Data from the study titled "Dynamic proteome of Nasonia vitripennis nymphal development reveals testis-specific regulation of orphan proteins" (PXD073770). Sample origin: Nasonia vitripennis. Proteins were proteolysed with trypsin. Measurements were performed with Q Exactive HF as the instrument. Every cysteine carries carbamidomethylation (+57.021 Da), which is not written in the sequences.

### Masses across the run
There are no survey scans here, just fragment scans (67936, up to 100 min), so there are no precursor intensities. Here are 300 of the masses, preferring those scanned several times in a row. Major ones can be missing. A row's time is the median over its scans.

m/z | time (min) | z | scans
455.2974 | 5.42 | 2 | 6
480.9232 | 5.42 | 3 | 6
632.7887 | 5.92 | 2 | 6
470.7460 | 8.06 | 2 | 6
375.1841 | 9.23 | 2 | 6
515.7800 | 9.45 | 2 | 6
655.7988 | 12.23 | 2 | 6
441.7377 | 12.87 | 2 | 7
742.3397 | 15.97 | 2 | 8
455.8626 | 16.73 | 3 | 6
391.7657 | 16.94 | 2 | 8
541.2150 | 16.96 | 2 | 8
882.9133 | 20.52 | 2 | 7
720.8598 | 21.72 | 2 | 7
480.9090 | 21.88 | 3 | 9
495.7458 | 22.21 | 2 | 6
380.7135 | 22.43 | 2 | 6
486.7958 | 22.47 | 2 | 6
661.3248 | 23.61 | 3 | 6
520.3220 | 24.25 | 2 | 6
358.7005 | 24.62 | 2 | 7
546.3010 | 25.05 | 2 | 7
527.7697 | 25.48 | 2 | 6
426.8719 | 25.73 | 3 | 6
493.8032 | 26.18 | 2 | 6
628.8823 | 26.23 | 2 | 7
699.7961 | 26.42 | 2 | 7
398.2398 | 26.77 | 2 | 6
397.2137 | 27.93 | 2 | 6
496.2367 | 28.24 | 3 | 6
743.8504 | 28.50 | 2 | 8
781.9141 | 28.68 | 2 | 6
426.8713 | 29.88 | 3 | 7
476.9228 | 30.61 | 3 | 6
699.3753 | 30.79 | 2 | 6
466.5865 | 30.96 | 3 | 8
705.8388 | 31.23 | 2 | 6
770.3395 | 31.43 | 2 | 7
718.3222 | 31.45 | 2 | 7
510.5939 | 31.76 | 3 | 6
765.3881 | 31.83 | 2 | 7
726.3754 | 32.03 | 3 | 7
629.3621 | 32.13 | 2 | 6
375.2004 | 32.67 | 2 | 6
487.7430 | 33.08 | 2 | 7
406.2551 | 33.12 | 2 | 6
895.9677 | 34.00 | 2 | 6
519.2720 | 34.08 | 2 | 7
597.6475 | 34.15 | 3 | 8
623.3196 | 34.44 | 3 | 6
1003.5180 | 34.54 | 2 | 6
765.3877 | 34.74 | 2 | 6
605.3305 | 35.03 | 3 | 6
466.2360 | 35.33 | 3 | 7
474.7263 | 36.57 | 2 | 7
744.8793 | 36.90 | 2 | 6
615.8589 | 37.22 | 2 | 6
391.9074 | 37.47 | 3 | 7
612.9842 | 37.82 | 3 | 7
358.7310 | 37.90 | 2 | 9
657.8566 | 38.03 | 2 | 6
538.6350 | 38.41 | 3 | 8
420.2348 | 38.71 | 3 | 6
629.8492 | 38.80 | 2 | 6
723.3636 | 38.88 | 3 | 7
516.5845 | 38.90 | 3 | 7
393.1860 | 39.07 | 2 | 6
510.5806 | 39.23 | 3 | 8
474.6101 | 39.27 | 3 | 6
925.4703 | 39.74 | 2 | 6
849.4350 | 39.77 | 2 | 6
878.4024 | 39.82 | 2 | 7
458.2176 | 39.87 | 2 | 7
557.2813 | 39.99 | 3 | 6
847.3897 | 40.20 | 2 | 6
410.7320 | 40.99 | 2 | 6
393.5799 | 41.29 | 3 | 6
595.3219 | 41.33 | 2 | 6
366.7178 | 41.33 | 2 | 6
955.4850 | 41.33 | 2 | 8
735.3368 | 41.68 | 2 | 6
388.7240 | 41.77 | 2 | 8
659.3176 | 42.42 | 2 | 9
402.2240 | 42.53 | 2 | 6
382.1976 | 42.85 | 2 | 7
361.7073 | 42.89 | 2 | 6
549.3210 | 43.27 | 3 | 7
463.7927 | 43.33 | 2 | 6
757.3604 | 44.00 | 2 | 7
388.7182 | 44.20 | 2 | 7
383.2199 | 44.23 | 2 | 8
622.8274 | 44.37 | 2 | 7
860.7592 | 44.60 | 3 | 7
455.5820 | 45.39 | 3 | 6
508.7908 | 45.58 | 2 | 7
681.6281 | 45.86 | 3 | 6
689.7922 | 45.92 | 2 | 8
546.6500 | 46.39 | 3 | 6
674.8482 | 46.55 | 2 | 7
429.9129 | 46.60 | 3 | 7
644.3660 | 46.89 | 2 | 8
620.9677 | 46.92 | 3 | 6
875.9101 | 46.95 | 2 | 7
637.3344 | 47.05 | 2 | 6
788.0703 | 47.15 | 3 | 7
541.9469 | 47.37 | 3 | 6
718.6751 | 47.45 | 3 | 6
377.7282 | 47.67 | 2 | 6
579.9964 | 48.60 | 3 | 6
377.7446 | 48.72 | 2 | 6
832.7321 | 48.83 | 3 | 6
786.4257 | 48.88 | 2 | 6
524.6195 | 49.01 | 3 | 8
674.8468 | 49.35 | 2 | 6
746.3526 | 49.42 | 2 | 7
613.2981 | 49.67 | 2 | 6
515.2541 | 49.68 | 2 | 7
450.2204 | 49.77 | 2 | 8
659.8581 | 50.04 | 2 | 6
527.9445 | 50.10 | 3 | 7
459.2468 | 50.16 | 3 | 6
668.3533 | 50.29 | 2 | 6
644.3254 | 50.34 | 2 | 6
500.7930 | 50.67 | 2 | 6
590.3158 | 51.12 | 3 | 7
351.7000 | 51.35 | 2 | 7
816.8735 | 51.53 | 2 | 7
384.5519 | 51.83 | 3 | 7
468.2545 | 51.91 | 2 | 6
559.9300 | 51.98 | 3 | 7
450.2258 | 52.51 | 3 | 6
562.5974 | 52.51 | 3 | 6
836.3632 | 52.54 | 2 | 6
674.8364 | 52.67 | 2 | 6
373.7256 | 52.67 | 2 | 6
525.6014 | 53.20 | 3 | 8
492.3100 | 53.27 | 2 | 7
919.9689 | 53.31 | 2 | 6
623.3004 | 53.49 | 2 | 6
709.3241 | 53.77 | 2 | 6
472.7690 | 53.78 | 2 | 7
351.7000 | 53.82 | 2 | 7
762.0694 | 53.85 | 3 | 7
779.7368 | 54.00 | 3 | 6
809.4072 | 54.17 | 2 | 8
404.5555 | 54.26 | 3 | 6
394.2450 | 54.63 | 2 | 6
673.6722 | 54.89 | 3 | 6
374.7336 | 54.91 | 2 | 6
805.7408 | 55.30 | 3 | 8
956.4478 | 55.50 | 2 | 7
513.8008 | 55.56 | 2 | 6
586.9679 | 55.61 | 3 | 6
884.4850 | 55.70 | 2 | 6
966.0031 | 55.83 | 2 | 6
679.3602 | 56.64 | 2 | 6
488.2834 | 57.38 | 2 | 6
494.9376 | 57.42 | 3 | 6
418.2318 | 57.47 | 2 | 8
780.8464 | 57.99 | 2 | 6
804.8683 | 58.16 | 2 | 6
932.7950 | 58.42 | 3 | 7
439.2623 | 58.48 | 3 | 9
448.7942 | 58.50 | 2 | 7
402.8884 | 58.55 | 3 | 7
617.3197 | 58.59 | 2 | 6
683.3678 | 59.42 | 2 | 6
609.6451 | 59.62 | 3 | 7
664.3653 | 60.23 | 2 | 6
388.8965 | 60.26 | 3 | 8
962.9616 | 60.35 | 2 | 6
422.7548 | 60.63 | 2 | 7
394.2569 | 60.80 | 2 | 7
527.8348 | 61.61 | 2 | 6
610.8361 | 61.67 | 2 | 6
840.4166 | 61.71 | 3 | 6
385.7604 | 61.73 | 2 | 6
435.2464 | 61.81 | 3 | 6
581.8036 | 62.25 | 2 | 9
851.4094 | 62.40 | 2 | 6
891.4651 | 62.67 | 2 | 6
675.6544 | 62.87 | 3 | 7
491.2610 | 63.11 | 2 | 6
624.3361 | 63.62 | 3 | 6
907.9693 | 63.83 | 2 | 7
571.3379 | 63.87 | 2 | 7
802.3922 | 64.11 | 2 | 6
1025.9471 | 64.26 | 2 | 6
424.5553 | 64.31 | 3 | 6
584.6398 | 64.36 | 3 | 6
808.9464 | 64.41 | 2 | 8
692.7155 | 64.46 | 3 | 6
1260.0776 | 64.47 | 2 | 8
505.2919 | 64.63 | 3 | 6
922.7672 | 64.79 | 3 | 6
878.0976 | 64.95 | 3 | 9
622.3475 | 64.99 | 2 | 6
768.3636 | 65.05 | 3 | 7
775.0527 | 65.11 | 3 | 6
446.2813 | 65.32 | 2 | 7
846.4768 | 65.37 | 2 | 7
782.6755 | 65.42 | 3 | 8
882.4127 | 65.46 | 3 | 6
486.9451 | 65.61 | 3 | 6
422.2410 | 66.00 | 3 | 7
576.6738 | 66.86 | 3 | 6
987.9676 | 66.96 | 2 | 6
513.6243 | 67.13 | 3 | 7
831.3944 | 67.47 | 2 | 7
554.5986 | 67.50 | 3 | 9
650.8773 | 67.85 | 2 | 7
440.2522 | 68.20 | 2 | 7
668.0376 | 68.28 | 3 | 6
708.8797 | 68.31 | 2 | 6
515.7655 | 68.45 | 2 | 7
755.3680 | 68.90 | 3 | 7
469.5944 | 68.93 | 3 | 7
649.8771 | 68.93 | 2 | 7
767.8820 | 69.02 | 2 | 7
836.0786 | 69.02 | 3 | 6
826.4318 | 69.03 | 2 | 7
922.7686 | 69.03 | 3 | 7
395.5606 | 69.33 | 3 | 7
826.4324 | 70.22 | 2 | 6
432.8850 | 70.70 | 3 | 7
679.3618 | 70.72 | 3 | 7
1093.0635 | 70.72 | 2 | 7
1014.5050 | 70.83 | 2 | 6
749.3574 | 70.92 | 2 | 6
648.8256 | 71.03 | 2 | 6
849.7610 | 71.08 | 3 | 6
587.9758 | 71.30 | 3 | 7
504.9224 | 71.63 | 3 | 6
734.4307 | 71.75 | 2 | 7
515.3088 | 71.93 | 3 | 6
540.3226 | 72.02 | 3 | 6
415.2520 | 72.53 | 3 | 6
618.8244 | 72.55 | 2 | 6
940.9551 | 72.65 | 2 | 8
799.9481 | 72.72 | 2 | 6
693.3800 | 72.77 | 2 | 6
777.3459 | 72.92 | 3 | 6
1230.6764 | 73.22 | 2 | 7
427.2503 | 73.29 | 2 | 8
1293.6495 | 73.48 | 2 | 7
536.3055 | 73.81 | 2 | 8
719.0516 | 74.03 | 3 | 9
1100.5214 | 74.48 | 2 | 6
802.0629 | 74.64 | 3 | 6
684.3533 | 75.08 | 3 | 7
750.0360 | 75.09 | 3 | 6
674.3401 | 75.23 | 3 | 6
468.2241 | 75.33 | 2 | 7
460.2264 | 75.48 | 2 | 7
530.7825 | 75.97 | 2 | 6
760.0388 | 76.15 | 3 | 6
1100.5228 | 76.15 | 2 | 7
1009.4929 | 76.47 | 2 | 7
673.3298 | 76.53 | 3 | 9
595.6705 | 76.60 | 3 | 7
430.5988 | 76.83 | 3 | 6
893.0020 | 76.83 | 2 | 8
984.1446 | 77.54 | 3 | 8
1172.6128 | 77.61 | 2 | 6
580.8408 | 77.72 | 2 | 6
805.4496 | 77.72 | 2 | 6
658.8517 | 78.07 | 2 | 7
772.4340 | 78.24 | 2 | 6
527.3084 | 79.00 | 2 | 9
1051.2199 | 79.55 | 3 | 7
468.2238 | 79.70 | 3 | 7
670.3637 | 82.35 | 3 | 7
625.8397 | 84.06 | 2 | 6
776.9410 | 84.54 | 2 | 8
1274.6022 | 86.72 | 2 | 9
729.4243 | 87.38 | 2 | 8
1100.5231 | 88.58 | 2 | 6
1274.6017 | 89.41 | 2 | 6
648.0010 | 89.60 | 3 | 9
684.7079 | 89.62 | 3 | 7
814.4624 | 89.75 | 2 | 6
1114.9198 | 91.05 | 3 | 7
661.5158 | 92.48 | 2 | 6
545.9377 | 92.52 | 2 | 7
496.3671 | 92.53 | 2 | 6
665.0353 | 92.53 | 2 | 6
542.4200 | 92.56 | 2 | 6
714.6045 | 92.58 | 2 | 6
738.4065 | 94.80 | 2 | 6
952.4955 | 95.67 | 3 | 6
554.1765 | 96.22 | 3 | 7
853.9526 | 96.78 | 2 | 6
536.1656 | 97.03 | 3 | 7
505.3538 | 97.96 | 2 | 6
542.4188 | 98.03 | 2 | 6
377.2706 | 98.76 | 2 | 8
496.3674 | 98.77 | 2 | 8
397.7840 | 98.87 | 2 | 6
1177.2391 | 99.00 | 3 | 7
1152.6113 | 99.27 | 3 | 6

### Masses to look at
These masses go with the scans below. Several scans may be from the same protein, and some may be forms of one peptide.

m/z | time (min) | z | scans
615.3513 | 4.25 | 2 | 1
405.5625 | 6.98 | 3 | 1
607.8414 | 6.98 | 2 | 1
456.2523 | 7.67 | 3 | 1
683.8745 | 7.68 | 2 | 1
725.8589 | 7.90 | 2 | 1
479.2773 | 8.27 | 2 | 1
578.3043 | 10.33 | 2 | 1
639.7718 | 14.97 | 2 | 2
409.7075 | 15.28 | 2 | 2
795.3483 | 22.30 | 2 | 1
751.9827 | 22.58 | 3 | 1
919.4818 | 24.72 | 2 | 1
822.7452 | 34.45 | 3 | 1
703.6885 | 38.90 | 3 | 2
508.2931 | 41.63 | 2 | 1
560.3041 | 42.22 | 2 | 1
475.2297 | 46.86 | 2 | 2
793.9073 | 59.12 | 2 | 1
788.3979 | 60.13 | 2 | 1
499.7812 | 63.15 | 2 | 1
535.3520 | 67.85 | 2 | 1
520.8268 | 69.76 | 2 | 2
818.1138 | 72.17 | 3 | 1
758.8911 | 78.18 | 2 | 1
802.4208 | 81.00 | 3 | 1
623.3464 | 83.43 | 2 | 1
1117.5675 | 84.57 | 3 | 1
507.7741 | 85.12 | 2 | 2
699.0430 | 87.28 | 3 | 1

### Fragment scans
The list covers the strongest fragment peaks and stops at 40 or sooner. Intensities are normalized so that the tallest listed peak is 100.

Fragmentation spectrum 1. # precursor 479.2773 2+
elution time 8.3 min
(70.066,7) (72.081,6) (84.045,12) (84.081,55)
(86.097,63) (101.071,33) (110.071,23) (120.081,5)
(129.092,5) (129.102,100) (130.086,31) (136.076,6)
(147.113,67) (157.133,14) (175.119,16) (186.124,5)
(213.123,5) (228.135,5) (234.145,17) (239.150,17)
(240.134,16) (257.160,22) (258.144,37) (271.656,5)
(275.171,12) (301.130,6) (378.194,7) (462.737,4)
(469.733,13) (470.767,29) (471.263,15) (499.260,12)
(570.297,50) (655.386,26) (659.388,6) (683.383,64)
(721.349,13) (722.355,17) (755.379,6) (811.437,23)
Potential peptides:
#1 VRNEAIQK - 98%
From: TOG domain-containing protein (A0A7M7QK67)
Ions assigned:
129.102  y1-H2O
147.113  y1
683.383  b6
86.097  L/I immonium
84.081  K-NH3 immonium
570.297  b5
258.144  y2-NH3
101.071  Q immonium
130.086  y1-NH3
470.767  parent-NH3(2+)
655.386  a6
811.437  b7
257.160  y2-H2O
239.150  b2-NH3
471.263  a4
275.171  y2
499.260  b4
84.045  E-H2O immonium
72.081  V immonium

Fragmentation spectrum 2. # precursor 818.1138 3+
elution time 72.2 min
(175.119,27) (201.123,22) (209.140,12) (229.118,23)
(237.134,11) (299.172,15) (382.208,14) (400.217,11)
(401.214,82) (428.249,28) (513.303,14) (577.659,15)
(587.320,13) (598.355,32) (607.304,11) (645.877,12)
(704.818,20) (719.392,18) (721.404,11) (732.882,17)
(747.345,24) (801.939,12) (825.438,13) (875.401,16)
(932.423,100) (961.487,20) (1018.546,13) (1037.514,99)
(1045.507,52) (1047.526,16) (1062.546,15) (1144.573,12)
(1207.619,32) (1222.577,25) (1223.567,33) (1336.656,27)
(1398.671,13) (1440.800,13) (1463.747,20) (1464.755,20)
Potential peptides:
#1 GALSAITKPTPISAVLGQCSVPER - 90%
From: E3 UFM1-protein ligase 1 homolog (100123555, A0A7M7G7S8)
Ions assigned:
932.423  y8
401.214  y3
1045.507  y9
428.249  int TKPT
175.119  y1
747.345  y6
875.401  y7
299.172  int LGQ
513.303  b6
382.208  b5-H2O
1018.546  y19-NH3(2+)
645.877  b14-H2O(2+)
1144.573  y10
400.217  b5

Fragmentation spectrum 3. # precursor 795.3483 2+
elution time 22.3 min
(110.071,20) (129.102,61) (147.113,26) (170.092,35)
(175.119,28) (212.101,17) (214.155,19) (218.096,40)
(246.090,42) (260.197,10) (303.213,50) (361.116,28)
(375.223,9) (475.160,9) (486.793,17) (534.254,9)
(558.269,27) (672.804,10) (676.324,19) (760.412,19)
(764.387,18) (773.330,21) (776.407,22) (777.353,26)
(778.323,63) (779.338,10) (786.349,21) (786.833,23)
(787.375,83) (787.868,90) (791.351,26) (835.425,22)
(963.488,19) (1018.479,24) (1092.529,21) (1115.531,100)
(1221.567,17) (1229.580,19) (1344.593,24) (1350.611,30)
Potential peptides:
#1 NMDNPNIDEEDKR - 99%
From: Immunoglobulin-binding protein 1 (100123895, A0A7M7G8Z2)
Ions assigned:
1115.531  y9
303.213  y2
246.090  b2
218.096  a2
175.119  y1
361.116  b3
558.269  y9(2+)
791.351  y6
1018.479  y8
1344.593  y11
786.833  parent-NH3(2+)
676.324  y5
1229.580  y10
212.101  int NP
672.804  y11(2+)
475.160  b4

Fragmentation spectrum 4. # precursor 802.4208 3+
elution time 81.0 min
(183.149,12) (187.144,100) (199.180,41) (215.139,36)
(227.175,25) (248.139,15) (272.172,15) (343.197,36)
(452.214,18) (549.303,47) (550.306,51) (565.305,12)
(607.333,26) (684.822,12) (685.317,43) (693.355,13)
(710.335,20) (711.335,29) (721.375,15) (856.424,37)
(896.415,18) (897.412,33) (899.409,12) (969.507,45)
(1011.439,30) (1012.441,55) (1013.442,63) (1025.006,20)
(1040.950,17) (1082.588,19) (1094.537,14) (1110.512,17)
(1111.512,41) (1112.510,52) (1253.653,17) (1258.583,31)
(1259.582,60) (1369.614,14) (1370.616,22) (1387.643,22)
Potential peptides:
#1 LIEPSVDLNETVEMLNPTHPR as its M+1 isotope - 85%
From: TOG domain-containing protein (A0A7M7QK67)
Ions assigned:
199.180  a2
607.333  y5
227.175  b2
1025.006  y18(2+)
272.172  y2
721.375  y6
1094.537  y9

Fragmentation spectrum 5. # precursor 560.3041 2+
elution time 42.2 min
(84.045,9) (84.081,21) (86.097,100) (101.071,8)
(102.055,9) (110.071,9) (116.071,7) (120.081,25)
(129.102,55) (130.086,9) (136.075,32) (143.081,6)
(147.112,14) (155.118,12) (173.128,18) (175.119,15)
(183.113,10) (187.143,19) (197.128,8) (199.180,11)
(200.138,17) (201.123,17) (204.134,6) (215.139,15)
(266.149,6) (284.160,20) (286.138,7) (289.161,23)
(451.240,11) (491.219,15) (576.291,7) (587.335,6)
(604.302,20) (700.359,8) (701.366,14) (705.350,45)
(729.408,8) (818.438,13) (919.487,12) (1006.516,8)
Potential peptides:
#1 LSTLTLSDNR - 99%
From: Uncharacterized protein (A0A7M7QHU2)
Ions assigned:
86.097  L/I immonium
705.350  y6
289.161  y2
604.302  y5
284.160  b3-H2O
187.143  int TL-CO
173.128  a2
201.123  b2
491.219  y4
175.119  y1
215.139  int TL
818.438  y7
919.487  y8
451.240  y8-H2O(2+)
183.113  b2-H2O
197.128  int TL-H2O
1006.516  y9

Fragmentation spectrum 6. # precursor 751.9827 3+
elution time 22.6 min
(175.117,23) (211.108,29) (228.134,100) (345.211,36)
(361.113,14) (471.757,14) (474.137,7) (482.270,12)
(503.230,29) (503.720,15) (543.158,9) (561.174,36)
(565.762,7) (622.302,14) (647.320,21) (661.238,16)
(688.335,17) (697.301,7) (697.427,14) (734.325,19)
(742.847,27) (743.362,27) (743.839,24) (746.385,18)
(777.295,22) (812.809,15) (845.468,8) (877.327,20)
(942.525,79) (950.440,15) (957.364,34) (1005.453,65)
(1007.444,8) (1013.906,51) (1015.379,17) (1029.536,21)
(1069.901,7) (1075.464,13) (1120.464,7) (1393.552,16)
Potential peptides:
#1 VQICEACGSEDPCEHHPTK - 90%
From: C2H2-type domain-containing protein (A0A7M7QFT2)
Ions assigned:
228.134  b2
1005.453  y8
1013.906  y17(2+)
345.211  y3
957.364  y16(2+)
503.230  y8(2+)
211.108  b2-NH3
777.295  y13(2+)
482.270  y4
1120.464  y9
697.301  y12(2+)

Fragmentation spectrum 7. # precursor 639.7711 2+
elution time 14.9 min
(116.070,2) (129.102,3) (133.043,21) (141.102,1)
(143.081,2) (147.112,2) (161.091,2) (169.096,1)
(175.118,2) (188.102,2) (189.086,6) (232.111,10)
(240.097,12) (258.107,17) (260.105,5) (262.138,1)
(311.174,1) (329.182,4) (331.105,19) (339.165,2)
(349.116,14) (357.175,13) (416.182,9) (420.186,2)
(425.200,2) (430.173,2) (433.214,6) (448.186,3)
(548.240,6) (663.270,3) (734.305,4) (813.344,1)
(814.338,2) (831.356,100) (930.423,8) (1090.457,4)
Potential peptides:
#1 STCVPADDNSGR - 99%
From: Single domain-containing protein (100113619, A0A7M7G4M6)
Ions assigned:
831.356  y8
133.043  C(cam) immonium
331.105  b3-H2O
349.116  b3
232.111  int CV-CO
416.182  y8(2+)
930.423  y9
189.086  b2
548.240  y5
433.214  y4
260.105  int CV
734.305  y7
1090.457  y10
448.186  b4
663.270  y6
175.118  y1
161.091  a2
430.173  b4-H2O
813.344  y8-H2O
141.102  int PA-CO
169.096  int PA

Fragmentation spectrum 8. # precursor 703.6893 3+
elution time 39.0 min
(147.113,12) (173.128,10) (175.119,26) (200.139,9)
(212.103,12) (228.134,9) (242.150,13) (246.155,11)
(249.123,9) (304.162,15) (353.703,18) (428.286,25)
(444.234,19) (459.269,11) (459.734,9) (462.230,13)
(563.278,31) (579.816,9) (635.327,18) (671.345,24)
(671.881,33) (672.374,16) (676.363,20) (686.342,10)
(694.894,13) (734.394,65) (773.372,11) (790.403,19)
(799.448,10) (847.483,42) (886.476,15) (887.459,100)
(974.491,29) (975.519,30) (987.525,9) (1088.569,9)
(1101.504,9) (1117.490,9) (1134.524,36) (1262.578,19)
Potential peptides:
#1 LAAHQNVIQCSPNLTSEAR - 99%
From: E3 UFM1-protein ligase 1 homolog (100123555, A0A7M7G7S8)
Ions assigned:
887.459  y8
734.394  b7
847.483  b8
1134.524  y10
563.278  y5
974.491  y9
175.119  y1
676.363  y6
444.234  y8(2+)
790.403  y7
1262.578  y11
635.327  b6
462.230  y4
242.150  int IQ
212.103  int PN
773.372  y7-NH3
246.155  y2
228.134  int NL
1117.490  y10-NH3
200.139  int NL-CO

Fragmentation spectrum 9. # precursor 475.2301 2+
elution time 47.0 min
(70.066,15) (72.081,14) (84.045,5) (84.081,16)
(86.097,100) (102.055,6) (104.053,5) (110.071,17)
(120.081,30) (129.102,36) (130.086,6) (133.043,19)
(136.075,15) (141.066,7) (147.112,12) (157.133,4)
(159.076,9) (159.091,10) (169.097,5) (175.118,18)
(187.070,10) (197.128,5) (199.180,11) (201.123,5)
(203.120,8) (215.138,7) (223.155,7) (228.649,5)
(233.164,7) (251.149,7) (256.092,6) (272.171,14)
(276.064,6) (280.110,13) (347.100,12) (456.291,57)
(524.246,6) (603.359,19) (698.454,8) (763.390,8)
Potential peptides:
#1 ADCFPALR - 99%
From: Uncharacterized protein (A0A7M7QHU2)
Ions assigned:
86.097  L/I immonium
456.291  y4
120.081  F immonium
603.359  y5
133.043  C(cam) immonium
175.118  y1
70.066  P immonium
347.100  b3
187.070  b2
159.076  a2
763.390  y6
276.064  int DC
169.097  int PA
228.649  y4(2+)

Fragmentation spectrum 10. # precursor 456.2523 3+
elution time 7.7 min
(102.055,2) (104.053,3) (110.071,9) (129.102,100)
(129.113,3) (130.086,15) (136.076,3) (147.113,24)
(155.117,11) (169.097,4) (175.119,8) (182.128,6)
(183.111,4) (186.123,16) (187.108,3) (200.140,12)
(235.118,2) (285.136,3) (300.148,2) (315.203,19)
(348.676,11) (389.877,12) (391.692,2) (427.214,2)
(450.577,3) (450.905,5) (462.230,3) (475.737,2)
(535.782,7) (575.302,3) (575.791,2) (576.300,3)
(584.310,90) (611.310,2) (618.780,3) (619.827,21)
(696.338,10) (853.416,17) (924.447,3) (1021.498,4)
Potential peptides:
#1 KAPSERPNTAPAK - 99%
From: TOG domain-containing protein (A0A7M7QK67)
Ions assigned:
129.102  y1-H2O
584.310  y11(2+)
147.113  y1
619.827  y12(2+)
315.203  y3
130.086  y1-NH3
200.140  b2
389.877  y11(3+)
535.782  y10(2+)
182.128  b2-H2O
183.111  b2-NH3
169.097  int AP
129.113  R immonium
450.577  parent-NH3(3+)
575.302  b11(2+)
575.791  y11-NH3(2+)
611.310  y12-NH3(2+)
102.055  E immonium

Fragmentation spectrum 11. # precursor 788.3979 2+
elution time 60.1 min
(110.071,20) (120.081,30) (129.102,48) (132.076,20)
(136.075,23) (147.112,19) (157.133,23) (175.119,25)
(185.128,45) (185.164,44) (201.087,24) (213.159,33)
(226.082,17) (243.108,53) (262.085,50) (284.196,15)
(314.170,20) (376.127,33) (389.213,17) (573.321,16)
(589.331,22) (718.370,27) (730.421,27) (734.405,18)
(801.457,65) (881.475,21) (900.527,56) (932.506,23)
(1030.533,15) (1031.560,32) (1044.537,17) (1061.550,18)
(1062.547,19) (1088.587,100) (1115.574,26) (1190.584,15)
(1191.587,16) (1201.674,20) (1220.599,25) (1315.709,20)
Potential peptides:
#1 LAEAEETIESLNQK as its M+1 isotope - 90%
From: Myosin heavy chain, muscle (A0A7M7QTN5)
Ions assigned:
129.102  y1-H2O
185.128  b2
718.370  y6
932.506  y8
157.133  a2
589.331  y5
314.170  b3
147.112  y1
1062.547  y9 iso1
1061.550  y9
389.213  y3
1191.587  y10 iso1
1190.584  y10

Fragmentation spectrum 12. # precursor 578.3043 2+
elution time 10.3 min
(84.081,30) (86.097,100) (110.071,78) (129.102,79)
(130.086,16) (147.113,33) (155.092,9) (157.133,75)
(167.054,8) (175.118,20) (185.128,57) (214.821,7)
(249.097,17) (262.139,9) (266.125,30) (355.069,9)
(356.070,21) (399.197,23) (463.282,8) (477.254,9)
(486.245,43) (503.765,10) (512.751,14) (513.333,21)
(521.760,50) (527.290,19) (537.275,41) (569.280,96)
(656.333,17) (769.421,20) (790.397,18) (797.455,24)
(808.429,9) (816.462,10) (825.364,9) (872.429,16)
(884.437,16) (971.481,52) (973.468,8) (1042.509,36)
Potential peptides:
#1 IASDIEKHDK - 99%
From: E3 UFM1-protein ligase 1 homolog (100123555, A0A7M7G7S8)
Ions assigned:
86.097  L/I immonium
129.102  y1-H2O
110.071  H immonium
157.133  a2
185.128  b2
971.481  y8
521.760  y9(2+)
486.245  y8(2+)
1042.509  y9
147.113  y1
84.081  K-NH3 immonium
399.197  y3
769.421  y6
527.290  y4
656.333  y5
884.437  y7
130.086  y1-NH3
512.751  y9-H2O(2+)
262.139  y2

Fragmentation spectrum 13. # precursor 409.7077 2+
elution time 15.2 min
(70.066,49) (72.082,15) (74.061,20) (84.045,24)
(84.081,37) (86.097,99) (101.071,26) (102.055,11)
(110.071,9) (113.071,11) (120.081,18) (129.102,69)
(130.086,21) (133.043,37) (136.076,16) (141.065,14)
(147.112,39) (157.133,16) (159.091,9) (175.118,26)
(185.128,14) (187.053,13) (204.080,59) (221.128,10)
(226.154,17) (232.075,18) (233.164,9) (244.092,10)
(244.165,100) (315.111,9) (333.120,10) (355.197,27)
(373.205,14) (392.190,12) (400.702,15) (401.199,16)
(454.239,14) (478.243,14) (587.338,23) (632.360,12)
Potential peptides:
#1 CATIEPK - 99%
From: Single domain-containing protein (100113619, A0A7M7G4M6)
Ions assigned:
244.165  y2
86.097  L/I immonium
129.102  y1-H2O
204.080  a2
70.066  P immonium
147.112  y1
84.081  K-NH3 immonium
133.043  a1
355.197  y3-H2O
84.045  E-H2O immonium
587.338  y5
130.086  y1-NH3
74.061  T immonium
232.075  b2
226.154  y2-H2O
400.702  parent-H2O(2+)
373.205  y3
102.055  E immonium
333.120  b3
315.111  b3-H2O

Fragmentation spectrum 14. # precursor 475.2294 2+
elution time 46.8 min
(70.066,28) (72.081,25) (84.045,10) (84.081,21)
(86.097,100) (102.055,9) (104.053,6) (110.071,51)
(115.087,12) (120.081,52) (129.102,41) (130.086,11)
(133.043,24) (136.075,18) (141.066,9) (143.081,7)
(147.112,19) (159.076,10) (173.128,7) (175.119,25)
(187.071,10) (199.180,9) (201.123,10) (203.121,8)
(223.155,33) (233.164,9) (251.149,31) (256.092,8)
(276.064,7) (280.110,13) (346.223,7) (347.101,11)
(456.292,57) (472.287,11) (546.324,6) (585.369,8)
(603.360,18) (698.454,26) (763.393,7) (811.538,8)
The same precursor as scan 9 and at about the same time. Recurring here: that scan's b2, b3, y1, y4, y5 and y6.
Potential peptides:
#1 ADCFPALR - 99%
From: Uncharacterized protein (A0A7M7QHU2)
Ions assigned:
86.097  L/I immonium
456.292  y4
120.081  F immonium
70.066  P immonium
175.119  y1
133.043  C(cam) immonium
603.360  y5
347.101  b3
187.071  b2
159.076  a2
763.393  y6
276.064  int DC
Likely interfering peptide: HLLLPISR, charge 2, m/z 474.80; its peaks: b2 251.149, y4 472.287, y5 585.369, y6 698.454, y7 811.538

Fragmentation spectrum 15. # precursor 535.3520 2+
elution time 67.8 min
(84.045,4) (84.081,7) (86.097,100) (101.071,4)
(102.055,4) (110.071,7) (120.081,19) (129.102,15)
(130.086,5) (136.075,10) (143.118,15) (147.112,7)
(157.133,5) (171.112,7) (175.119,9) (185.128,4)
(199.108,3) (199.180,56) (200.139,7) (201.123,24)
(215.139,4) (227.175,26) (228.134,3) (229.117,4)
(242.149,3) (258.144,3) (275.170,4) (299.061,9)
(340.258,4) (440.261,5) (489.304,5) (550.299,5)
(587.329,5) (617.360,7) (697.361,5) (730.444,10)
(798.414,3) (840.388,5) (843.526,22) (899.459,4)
Potential peptides:
#1 LILLQTLQK - 99%
From: CBP80/20-dependent translation initiation factor (A0A7M7PXA8)
Ions assigned:
86.097  L/I immonium
199.180  a2
227.175  b2
843.526  y7
129.102  y1-H2O
730.444  y6
84.081  K-NH3 immonium
147.112  y1
617.360  y5
489.304  y4
130.086  y1-NH3
101.071  Q immonium
275.170  y2
84.045  Q-NH3 immonium
215.139  int TL
340.258  b3
258.144  y2-NH3
242.149  int LQ
Likely interfering peptide: GITTFFVER, charge 2, m/z 535.29; its peaks: b2 171.112, y1 175.119, y4 550.299, y5 697.361, y6 798.414, y7 899.459

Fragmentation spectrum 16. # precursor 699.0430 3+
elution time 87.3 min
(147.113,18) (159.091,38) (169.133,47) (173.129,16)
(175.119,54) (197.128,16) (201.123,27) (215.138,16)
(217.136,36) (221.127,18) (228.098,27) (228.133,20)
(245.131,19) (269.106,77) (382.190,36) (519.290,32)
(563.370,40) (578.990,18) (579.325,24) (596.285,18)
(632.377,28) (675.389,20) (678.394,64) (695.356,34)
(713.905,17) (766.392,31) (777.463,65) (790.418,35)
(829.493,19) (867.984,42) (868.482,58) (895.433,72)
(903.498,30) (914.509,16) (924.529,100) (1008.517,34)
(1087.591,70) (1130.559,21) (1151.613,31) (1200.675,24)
Potential peptides:
#1 MHLVDVAELYFVDFLKR - 99%
From: Immunoglobulin-binding protein 1 (100123895, A0A7M7G8Z2)
Ions assigned:
924.529  y7
269.106  b2
895.433  b8
1087.591  y8
777.463  y6
678.394  y5
175.119  y1
563.370  y4
382.190  b3
695.356  b6
1008.517  b9
766.392  b7
1200.675  y9
596.285  b5

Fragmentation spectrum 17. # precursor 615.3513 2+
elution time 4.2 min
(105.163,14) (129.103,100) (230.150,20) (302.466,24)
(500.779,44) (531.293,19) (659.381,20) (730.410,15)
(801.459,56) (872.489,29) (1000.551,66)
Potential peptides:
#1 TKGAAAAKPTSAR - 99%
From: TOG domain-containing protein (A0A7M7QK67)
Ions assigned:
1000.551  y11
801.459  y8
500.779  y11(2+)
872.489  y9
230.150  b2
659.381  y6
531.293  y5
730.410  y7

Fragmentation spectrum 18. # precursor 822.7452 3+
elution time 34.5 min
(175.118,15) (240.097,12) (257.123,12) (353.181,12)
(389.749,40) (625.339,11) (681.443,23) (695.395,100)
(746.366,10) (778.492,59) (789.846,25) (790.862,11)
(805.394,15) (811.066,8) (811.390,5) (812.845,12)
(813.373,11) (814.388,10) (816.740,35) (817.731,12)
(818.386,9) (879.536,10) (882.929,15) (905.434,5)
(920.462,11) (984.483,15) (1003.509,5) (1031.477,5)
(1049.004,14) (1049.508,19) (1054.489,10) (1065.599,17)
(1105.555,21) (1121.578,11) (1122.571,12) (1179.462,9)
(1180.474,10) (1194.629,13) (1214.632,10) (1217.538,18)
Potential peptides:
#1 QQIEQECEKVEGETPPAPIRK - 90%
From: TOG domain-containing protein (A0A7M7QK67)
Ions assigned:
778.492  y7
389.749  y7(2+)
816.740  parent-H2O(3+)
681.443  y6
1105.555  y19(2+)
1049.508  y18(2+) iso1
1065.599  y10
984.483  y17(2+)
1049.004  y18(2+)
1194.629  y11
240.097  b2-NH3
353.181  b3-NH3
257.123  b2
920.462  y16(2+)
879.536  y8

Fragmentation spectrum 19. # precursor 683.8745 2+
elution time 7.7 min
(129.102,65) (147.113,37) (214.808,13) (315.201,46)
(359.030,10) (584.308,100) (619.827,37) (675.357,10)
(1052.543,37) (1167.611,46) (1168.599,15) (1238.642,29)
Same neutral mass as scan 10, at another charge and at about the same time. Recurring here: scan 10's y1, y3, y11(2+) and y12(2+).
Potential peptides:
#1 KAPSERPNTAPAK - 90%
From: TOG domain-containing protein (A0A7M7QK67)
Ions assigned:
584.308  y11(2+)
129.102  y1-H2O
315.201  y3
1167.611  y11
1052.543  b10
619.827  y12(2+)
147.113  y1
1238.642  y12
675.357  parent-NH3(2+)

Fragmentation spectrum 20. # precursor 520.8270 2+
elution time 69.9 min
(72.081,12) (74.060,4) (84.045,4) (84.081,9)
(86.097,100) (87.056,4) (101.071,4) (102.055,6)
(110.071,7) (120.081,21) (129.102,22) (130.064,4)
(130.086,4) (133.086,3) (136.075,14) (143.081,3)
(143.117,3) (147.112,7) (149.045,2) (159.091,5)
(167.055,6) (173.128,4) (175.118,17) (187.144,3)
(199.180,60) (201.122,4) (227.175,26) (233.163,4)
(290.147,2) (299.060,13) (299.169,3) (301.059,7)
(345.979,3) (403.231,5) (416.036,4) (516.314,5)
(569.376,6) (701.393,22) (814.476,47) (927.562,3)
Potential peptides:
#1 IILGQLIDR - 99%
From: E3 UFM1-protein ligase 1 homolog (100123555, A0A7M7G7S8)
Ions assigned:
86.097  L/I immonium
199.180  a2
814.476  y7
227.175  b2
701.393  y6
175.118  y1
403.231  y3
516.314  y4
84.045  Q-NH3 immonium
101.071  Q immonium
299.169  int LGQ
927.562  y8
290.147  y2

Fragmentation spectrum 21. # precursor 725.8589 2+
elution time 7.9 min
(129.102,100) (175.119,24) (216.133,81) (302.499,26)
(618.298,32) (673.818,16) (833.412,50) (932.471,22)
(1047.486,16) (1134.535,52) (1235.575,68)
Potential peptides:
#1 SKTSDVSDNKVDR - 99%
From: E3 UFM1-protein ligase 1 homolog (100123555, A0A7M7G7S8)
Ions assigned:
216.133  b2
1235.575  y11
1134.535  y10
833.412  y7
618.298  b6
175.119  y1
932.471  y8
673.818  y12-NH3(2+)
1047.486  y9

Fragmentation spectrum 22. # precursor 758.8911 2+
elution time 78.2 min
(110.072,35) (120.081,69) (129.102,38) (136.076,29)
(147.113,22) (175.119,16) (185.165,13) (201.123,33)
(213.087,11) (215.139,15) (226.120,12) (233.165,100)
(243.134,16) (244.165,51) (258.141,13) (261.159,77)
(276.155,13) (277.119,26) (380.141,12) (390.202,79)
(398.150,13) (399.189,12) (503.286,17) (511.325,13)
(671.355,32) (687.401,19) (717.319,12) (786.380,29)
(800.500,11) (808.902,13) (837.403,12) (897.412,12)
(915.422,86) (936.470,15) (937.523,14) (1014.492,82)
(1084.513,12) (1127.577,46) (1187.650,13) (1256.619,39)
Potential peptides:
#1 LFELVEDCGPLPK - 99%
From: Single domain-containing protein (100113619, A0A7M7G4M6)
Ions assigned:
233.165  a2
915.422  y8
1014.492  y9
390.202  b3
261.159  b2
120.081  F immonium
244.165  y2
1127.577  y10
1256.619  y11
129.102  y1-H2O
671.355  y6
786.380  y7
277.119  int FE
147.113  y1
503.286  b4
243.134  int EL
215.139  int EL-CO
511.325  y5
897.412  y8-H2O

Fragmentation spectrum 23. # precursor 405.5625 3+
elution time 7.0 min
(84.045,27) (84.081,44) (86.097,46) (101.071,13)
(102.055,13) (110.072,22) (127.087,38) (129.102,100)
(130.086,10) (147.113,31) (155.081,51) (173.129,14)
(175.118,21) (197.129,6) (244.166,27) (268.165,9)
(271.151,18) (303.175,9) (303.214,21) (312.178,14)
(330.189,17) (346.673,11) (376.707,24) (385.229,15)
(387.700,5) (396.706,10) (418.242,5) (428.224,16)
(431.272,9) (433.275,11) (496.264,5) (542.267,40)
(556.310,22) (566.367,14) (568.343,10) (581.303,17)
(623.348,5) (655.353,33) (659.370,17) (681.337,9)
Potential peptides:
#1 KIAQDPEASKK - 90%
From: Immunoglobulin-binding protein 1 (100123895, A0A7M7G8Z2)
Ions assigned:
129.102  y1-H2O
86.097  L/I immonium
84.081  K-NH3 immonium
147.113  y1
84.045  E-H2O immonium
556.310  b5
330.189  y6(2+)
659.370  y6
101.071  Q immonium
102.055  E immonium
433.275  y4
130.086  y1-NH3
387.700  y7(2+)

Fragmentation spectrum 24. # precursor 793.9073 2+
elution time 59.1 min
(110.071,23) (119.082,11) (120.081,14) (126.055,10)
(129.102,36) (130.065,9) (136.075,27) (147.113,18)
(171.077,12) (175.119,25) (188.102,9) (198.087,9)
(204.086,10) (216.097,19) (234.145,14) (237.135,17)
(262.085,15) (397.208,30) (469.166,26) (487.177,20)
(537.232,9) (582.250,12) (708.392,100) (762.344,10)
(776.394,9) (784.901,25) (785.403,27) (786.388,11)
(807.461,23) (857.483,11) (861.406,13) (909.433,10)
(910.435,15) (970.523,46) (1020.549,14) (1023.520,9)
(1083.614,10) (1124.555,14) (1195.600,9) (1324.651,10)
Potential peptides:
#1 QSSNSIYVPTIYSK - 99%
From: E3 UFM1-protein ligase 1 homolog (100123555, A0A7M7G7S8)
Ions assigned:
708.392  y6
970.523  y8
129.102  y1-H2O
397.208  y3
136.075  Y immonium
785.403  parent-H2O(2+) iso1
784.901  parent-H2O(2+)
807.461  y7
487.177  b5-NH3
216.097  b2
147.113  y1
234.145  y2
861.406  b8-H2O
762.344  b7-H2O
1083.614  y9
198.087  b2-H2O
188.102  a2

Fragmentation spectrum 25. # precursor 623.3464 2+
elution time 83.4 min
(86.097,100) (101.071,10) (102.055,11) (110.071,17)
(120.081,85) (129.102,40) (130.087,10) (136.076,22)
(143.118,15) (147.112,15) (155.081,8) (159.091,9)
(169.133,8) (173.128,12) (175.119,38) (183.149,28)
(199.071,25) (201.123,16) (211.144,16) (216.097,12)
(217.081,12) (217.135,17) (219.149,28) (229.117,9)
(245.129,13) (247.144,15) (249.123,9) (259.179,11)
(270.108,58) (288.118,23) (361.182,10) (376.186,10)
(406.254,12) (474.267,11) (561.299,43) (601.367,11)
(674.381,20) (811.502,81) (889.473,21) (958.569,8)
Potential peptides:
#1 DTAFPILALER - 99%
From: Uncharacterized protein (103315930, A0A7M7LU74)
Ions assigned:
86.097  L/I immonium
120.081  F immonium
811.502  y7
270.108  b3-H2O
175.119  y1
183.149  int PI-CO
199.071  b2-H2O
288.118  b3
217.135  int FP-CO
211.144  int PI
245.129  int FP
217.081  b2
406.254  y7(2+)
601.367  y5
102.055  E immonium
958.569  y8
Likely interfering peptide: FVEFFGPGVSQLSIADR, charge 3, m/z 623.66; its peaks: b2 247.144, y3 361.182, b3 376.186, y4 474.267, y5 561.299, y6 674.381, y8 889.473

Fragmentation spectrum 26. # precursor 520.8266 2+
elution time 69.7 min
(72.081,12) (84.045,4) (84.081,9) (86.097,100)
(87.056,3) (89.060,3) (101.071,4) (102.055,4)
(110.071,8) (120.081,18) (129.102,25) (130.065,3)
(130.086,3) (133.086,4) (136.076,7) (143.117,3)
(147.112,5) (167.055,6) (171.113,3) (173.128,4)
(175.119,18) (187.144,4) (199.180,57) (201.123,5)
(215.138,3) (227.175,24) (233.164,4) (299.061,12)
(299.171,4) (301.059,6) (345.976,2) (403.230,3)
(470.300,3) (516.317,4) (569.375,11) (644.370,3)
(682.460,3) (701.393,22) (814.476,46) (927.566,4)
The same precursor as scan 20 and at about the same time. Shared peaks include scan 20's b2, y1, y3, y4, y6, y7 and y8.
Potential peptides:
#1 IILGQLIDR - 99%
From: E3 UFM1-protein ligase 1 homolog (100123555, A0A7M7G7S8)
Ions assigned:
86.097  L/I immonium
199.180  a2
814.476  y7
227.175  b2
701.393  y6
175.119  y1
101.071  Q immonium
516.317  y4
299.171  int LGQ
927.566  y8
84.045  Q-NH3 immonium
143.117  int LG-CO
644.370  y5
403.230  y3
171.113  int LG

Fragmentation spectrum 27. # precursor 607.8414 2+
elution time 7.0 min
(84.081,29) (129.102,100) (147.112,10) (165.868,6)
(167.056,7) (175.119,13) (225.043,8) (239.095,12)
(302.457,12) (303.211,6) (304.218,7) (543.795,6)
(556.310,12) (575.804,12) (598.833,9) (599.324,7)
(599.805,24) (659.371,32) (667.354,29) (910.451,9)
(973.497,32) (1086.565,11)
The same neutral mass as scan 23, at another charge and at about the same time. Shared peaks include that scan's b5, y1 and y6.
Potential peptides:
#1 KIAQDPEASKK - 90%
From: Immunoglobulin-binding protein 1 (100123895, A0A7M7G8Z2)
Ions assigned:
129.102  y1-H2O
973.497  y9
659.371  y6
84.081  K-NH3 immonium
556.310  b5
1086.565  y10
147.112  y1
598.833  parent-H2O(2+)
599.324  parent-NH3(2+)
543.795  y10(2+)

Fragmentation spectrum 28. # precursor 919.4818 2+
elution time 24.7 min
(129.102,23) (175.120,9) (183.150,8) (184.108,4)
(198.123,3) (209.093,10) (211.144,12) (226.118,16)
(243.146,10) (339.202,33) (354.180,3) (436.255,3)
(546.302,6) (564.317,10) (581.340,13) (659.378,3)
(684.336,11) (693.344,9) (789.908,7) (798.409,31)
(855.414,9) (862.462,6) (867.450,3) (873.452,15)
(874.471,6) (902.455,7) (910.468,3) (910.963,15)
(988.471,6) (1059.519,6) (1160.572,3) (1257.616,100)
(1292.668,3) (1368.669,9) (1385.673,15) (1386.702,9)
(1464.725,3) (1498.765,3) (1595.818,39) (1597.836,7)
Potential peptides:
#1 NKPIQPTADNNVGNVTR - 99%
From: CBP80/20-dependent translation initiation factor (A0A7M7PXA8)
Ions assigned:
1257.616  y12
1595.818  y15
339.202  int PIQ
798.409  y15(2+)
226.118  b2-NH3
873.452  y8
1385.673  y13
910.963  parent-NH3(2+)
581.340  b5
211.144  int PI
684.336  y13-H2O(2+)
243.146  b2
564.317  b5-NH3
1368.669  y13-NH3
693.344  y13(2+)
175.120  y1
183.150  int PI-CO
789.908  y15-NH3(2+)
862.462  y16(2+)
546.302  y5
1059.519  y10
988.471  y9
1292.668  b12
910.468  parent-H2O(2+)
1498.765  y14
436.255  b4-NH3
1160.572  y11

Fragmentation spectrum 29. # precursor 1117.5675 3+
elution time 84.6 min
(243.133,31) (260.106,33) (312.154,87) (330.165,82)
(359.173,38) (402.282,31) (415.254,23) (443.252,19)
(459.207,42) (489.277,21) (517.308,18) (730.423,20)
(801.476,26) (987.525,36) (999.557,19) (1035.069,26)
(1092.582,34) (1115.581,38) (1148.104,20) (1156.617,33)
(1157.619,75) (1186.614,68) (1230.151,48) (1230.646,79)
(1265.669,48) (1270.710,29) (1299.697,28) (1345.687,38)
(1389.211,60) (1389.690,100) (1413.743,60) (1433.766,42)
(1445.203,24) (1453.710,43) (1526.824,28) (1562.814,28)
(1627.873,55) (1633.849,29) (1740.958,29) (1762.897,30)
Potential peptides:
#1 ISEIESCAFQDASGLLTLNLAQNNLEDVKR as its M+2 isotope - 99%
From: Uncharacterized protein (A0A7M7QHU2)
Ions assigned:
312.154  b3-H2O
330.165  b3
1230.646  y22(2+) iso1
1186.614  y10
1389.211  y25(2+)
1413.743  y12
1627.873  y14
1230.151  y22(2+)
1265.669  y23(2+)
1453.710  y26(2+)
459.207  int SEIE
1345.687  y24(2+)
1115.581  y9
987.525  y8
1092.582  y20(2+)
1156.617  y21(2+)
402.282  y3
243.133  int EI
1740.958  y15
1526.824  y13
1299.697  y11
1035.069  y19(2+)
1445.203  y26-NH3(2+)
415.254  a4
1148.104  y21-NH3(2+)
443.252  b4
999.557  y18(2+)
517.308  y4

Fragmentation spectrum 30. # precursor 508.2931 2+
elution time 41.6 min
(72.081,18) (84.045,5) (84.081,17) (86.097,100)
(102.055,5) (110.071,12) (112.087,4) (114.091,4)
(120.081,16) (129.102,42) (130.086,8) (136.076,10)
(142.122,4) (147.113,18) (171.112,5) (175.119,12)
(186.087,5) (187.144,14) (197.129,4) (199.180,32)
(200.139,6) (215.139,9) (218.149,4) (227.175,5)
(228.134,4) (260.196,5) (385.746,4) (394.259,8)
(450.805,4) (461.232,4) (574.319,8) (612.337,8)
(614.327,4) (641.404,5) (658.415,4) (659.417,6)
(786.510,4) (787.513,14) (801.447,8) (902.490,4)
Potential peptides:
#1 ITNILNEAK - 99%
From: TOG domain-containing protein (A0A7M7QK67)
Ions assigned:
86.097  L/I immonium
129.102  y1-H2O
147.113  y1
84.081  K-NH3 immonium
187.144  a2
215.139  b2
801.447  y7
574.319  y5
130.086  y1-NH3
200.139  y2-H2O
102.055  E immonium
84.045  E-H2O immonium
902.490  y8
461.232  y4
197.129  b2-H2O
218.149  y2

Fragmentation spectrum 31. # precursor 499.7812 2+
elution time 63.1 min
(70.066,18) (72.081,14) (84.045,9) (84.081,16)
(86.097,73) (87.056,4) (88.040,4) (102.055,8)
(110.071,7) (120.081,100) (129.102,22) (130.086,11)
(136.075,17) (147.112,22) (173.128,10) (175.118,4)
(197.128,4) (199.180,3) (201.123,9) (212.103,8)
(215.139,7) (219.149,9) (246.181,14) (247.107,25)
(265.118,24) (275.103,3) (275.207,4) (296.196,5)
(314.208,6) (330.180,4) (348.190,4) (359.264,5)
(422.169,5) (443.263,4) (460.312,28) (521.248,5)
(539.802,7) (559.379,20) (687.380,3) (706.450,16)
Potential peptides:
#1 EYFVTLVK - 99%
From: Immunoglobulin-binding protein 1 (100123895, A0A7M7G8Z2)
Ions assigned:
120.081  F immonium
86.097  L/I immonium
460.312  y4
265.118  a2
129.102  y1-H2O
147.112  y1
559.379  y5
136.075  Y immonium
706.450  y6
84.081  K-NH3 immonium
72.081  V immonium
246.181  y2
130.086  y1-NH3
173.128  int VT-CO
201.123  int VT
84.045  E-H2O immonium
102.055  a1
215.139  int TL
314.208  int VTL
296.196  int VTL-H2O
422.169  b3-H2O
359.264  y3
348.190  int FVT
330.180  int FVT-H2O
197.128  int TL-H2O
275.103  b2-H2O

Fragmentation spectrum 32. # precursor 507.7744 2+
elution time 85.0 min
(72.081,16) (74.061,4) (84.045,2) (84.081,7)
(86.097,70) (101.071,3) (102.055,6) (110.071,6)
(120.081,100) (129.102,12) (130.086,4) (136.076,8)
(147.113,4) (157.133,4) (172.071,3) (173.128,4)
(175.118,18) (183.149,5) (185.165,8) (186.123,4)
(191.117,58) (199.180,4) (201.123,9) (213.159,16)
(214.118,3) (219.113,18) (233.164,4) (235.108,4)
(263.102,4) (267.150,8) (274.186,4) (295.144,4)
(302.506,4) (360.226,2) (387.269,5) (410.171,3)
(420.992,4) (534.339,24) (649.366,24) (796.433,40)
Potential peptides:
#1 AFFDFLVR - 99%
From: Arginyl-tRNA--protein transferase 1 (100123281, A0A7M7IV49)
Ions assigned:
120.081  F immonium
86.097  L/I immonium
191.117  a2
796.433  y6
649.366  y5
534.339  y4
175.118  y1
219.113  b2
213.159  int LV
72.081  V immonium
267.150  int FF-CO
185.165  int LV-CO
387.269  y3
263.102  int FD
295.144  int FF
235.108  int FD-CO
274.186  y2
410.171  int FFD
360.226  int FLV

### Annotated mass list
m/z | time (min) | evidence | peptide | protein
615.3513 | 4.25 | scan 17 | TKGAAAAKPTSAR | TOG domain-containing protein (A0A7M7QK67)
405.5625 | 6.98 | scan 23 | KIAQDPEASKK | Immunoglobulin-binding protein 1 (A0A7M7G8Z2)
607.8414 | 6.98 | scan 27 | KIAQDPEASKK | Immunoglobulin-binding protein 1 (A0A7M7G8Z2)
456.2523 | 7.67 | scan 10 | KAPSERPNTAPAK | TOG domain-containing protein (A0A7M7QK67)
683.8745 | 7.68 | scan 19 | KAPSERPNTAPAK | TOG domain-containing protein (A0A7M7QK67)
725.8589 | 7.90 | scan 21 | SKTSDVSDNKVDR | E3 UFM1-protein ligase 1 homolog (A0A7M7G7S8)
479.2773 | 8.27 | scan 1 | VRNEAIQK | TOG domain-containing protein (A0A7M7QK67)
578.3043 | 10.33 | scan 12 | IASDIEKHDK | E3 UFM1-protein ligase 1 homolog (A0A7M7G7S8)
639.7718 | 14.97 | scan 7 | STCVPADDNSGR | Single domain-containing protein (A0A7M7G4M6)
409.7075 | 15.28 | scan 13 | CATIEPK | Single domain-containing protein (A0A7M7G4M6)
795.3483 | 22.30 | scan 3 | NMDNPNIDEEDKR | Immunoglobulin-binding protein 1 (A0A7M7G8Z2)
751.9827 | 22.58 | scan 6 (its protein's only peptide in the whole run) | VQICEACGSEDPCEHHPTK | C2H2-type domain-containing protein (A0A7M7QFT2) (rests on one peptide)
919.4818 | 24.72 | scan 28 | NKPIQPTADNNVGNVTR | CBP80/20-dependent translation initiation factor (A0A7M7PXA8)
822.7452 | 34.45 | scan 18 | QQIEQECEKVEGETPPAPIRK | TOG domain-containing protein (A0A7M7QK67)
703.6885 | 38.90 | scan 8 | LAAHQNVIQCSPNLTSEAR | E3 UFM1-protein ligase 1 homolog (A0A7M7G7S8)
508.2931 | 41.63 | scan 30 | ITNILNEAK | TOG domain-containing protein (A0A7M7QK67)
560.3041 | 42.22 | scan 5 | LSTLTLSDNR | Uncharacterized protein (A0A7M7QHU2)
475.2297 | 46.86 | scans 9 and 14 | ADCFPALR | Uncharacterized protein (A0A7M7QHU2)
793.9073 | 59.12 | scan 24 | QSSNSIYVPTIYSK | E3 UFM1-protein ligase 1 homolog (A0A7M7G7S8)
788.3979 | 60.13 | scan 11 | LAEAEETIESLNQK as its M+1 isotope | Myosin heavy chain, muscle (A0A7M7QTN5)
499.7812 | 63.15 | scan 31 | EYFVTLVK | Immunoglobulin-binding protein 1 (A0A7M7G8Z2)
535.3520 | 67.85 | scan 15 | LILLQTLQK | CBP80/20-dependent translation initiation factor (A0A7M7PXA8)
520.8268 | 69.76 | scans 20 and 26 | IILGQLIDR | E3 UFM1-protein ligase 1 homolog (A0A7M7G7S8)
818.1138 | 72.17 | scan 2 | GALSAITKPTPISAVLGQCSVPER | E3 UFM1-protein ligase 1 homolog (A0A7M7G7S8)
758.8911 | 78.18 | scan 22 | LFELVEDCGPLPK | Single domain-containing protein (A0A7M7G4M6)
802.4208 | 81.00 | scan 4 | LIEPSVDLNETVEMLNPTHPR as its M+1 isotope | TOG domain-containing protein (A0A7M7QK67)
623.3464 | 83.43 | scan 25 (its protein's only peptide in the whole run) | DTAFPILALER | Uncharacterized protein (A0A7M7LU74) (rests on one peptide)
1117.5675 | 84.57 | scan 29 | ISEIESCAFQDASGLLTLNLAQNNLEDVKR as its M+2 isotope | Uncharacterized protein (A0A7M7QHU2)
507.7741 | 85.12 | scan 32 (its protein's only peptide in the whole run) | AFFDFLVR | Arginyl-tRNA--protein transferase 1 (A0A7M7IV49) (rests on one peptide)
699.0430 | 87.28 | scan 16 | MHLVDVAELYFVDFLKR | Immunoglobulin-binding protein 1 (A0A7M7G8Z2)

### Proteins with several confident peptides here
- Scans 1, 4, 10, 17, 18, 19 and 30: 6 peptides of TOG domain-containing protein (A0A7M7QK67). These scans cover residues 509-521, 788-808, 868-884, 1111-1123 and 1546-1566 of its 1992 residues.
- Scans 2, 8, 12, 20, 21, 24 and 26: 6 peptides of E3 UFM1-protein ligase 1 homolog (100123555, A0A7M7G7S8). These scans cover residues 97-106, 110-118, 193-216, 239-252, 403-415 and 577-595 of its 766 residues.
- Scans 3, 16, 23, 27 and 31: 4 peptides of Immunoglobulin-binding protein 1 (100123895, A0A7M7G8Z2). These scans cover residues 110-126, 189-209 and 234-244 of its 365 residues.
- Scans 5, 9, 14 and 29: 3 peptides of Uncharacterized protein (A0A7M7QHU2). These scans cover residues 155-162 and 260-299 of its 492 residues.
- Scans 7, 13 and 22: 3 peptides of Single domain-containing protein (100113619, A0A7M7G4M6). These scans cover residues 54-60 and 72-96 of its 158 residues.
- Scans 15 and 28: 2 peptides of CBP80/20-dependent translation initiation factor (A0A7M7PXA8). These scans cover residues 105-113 and 271-287 of its 370 residues.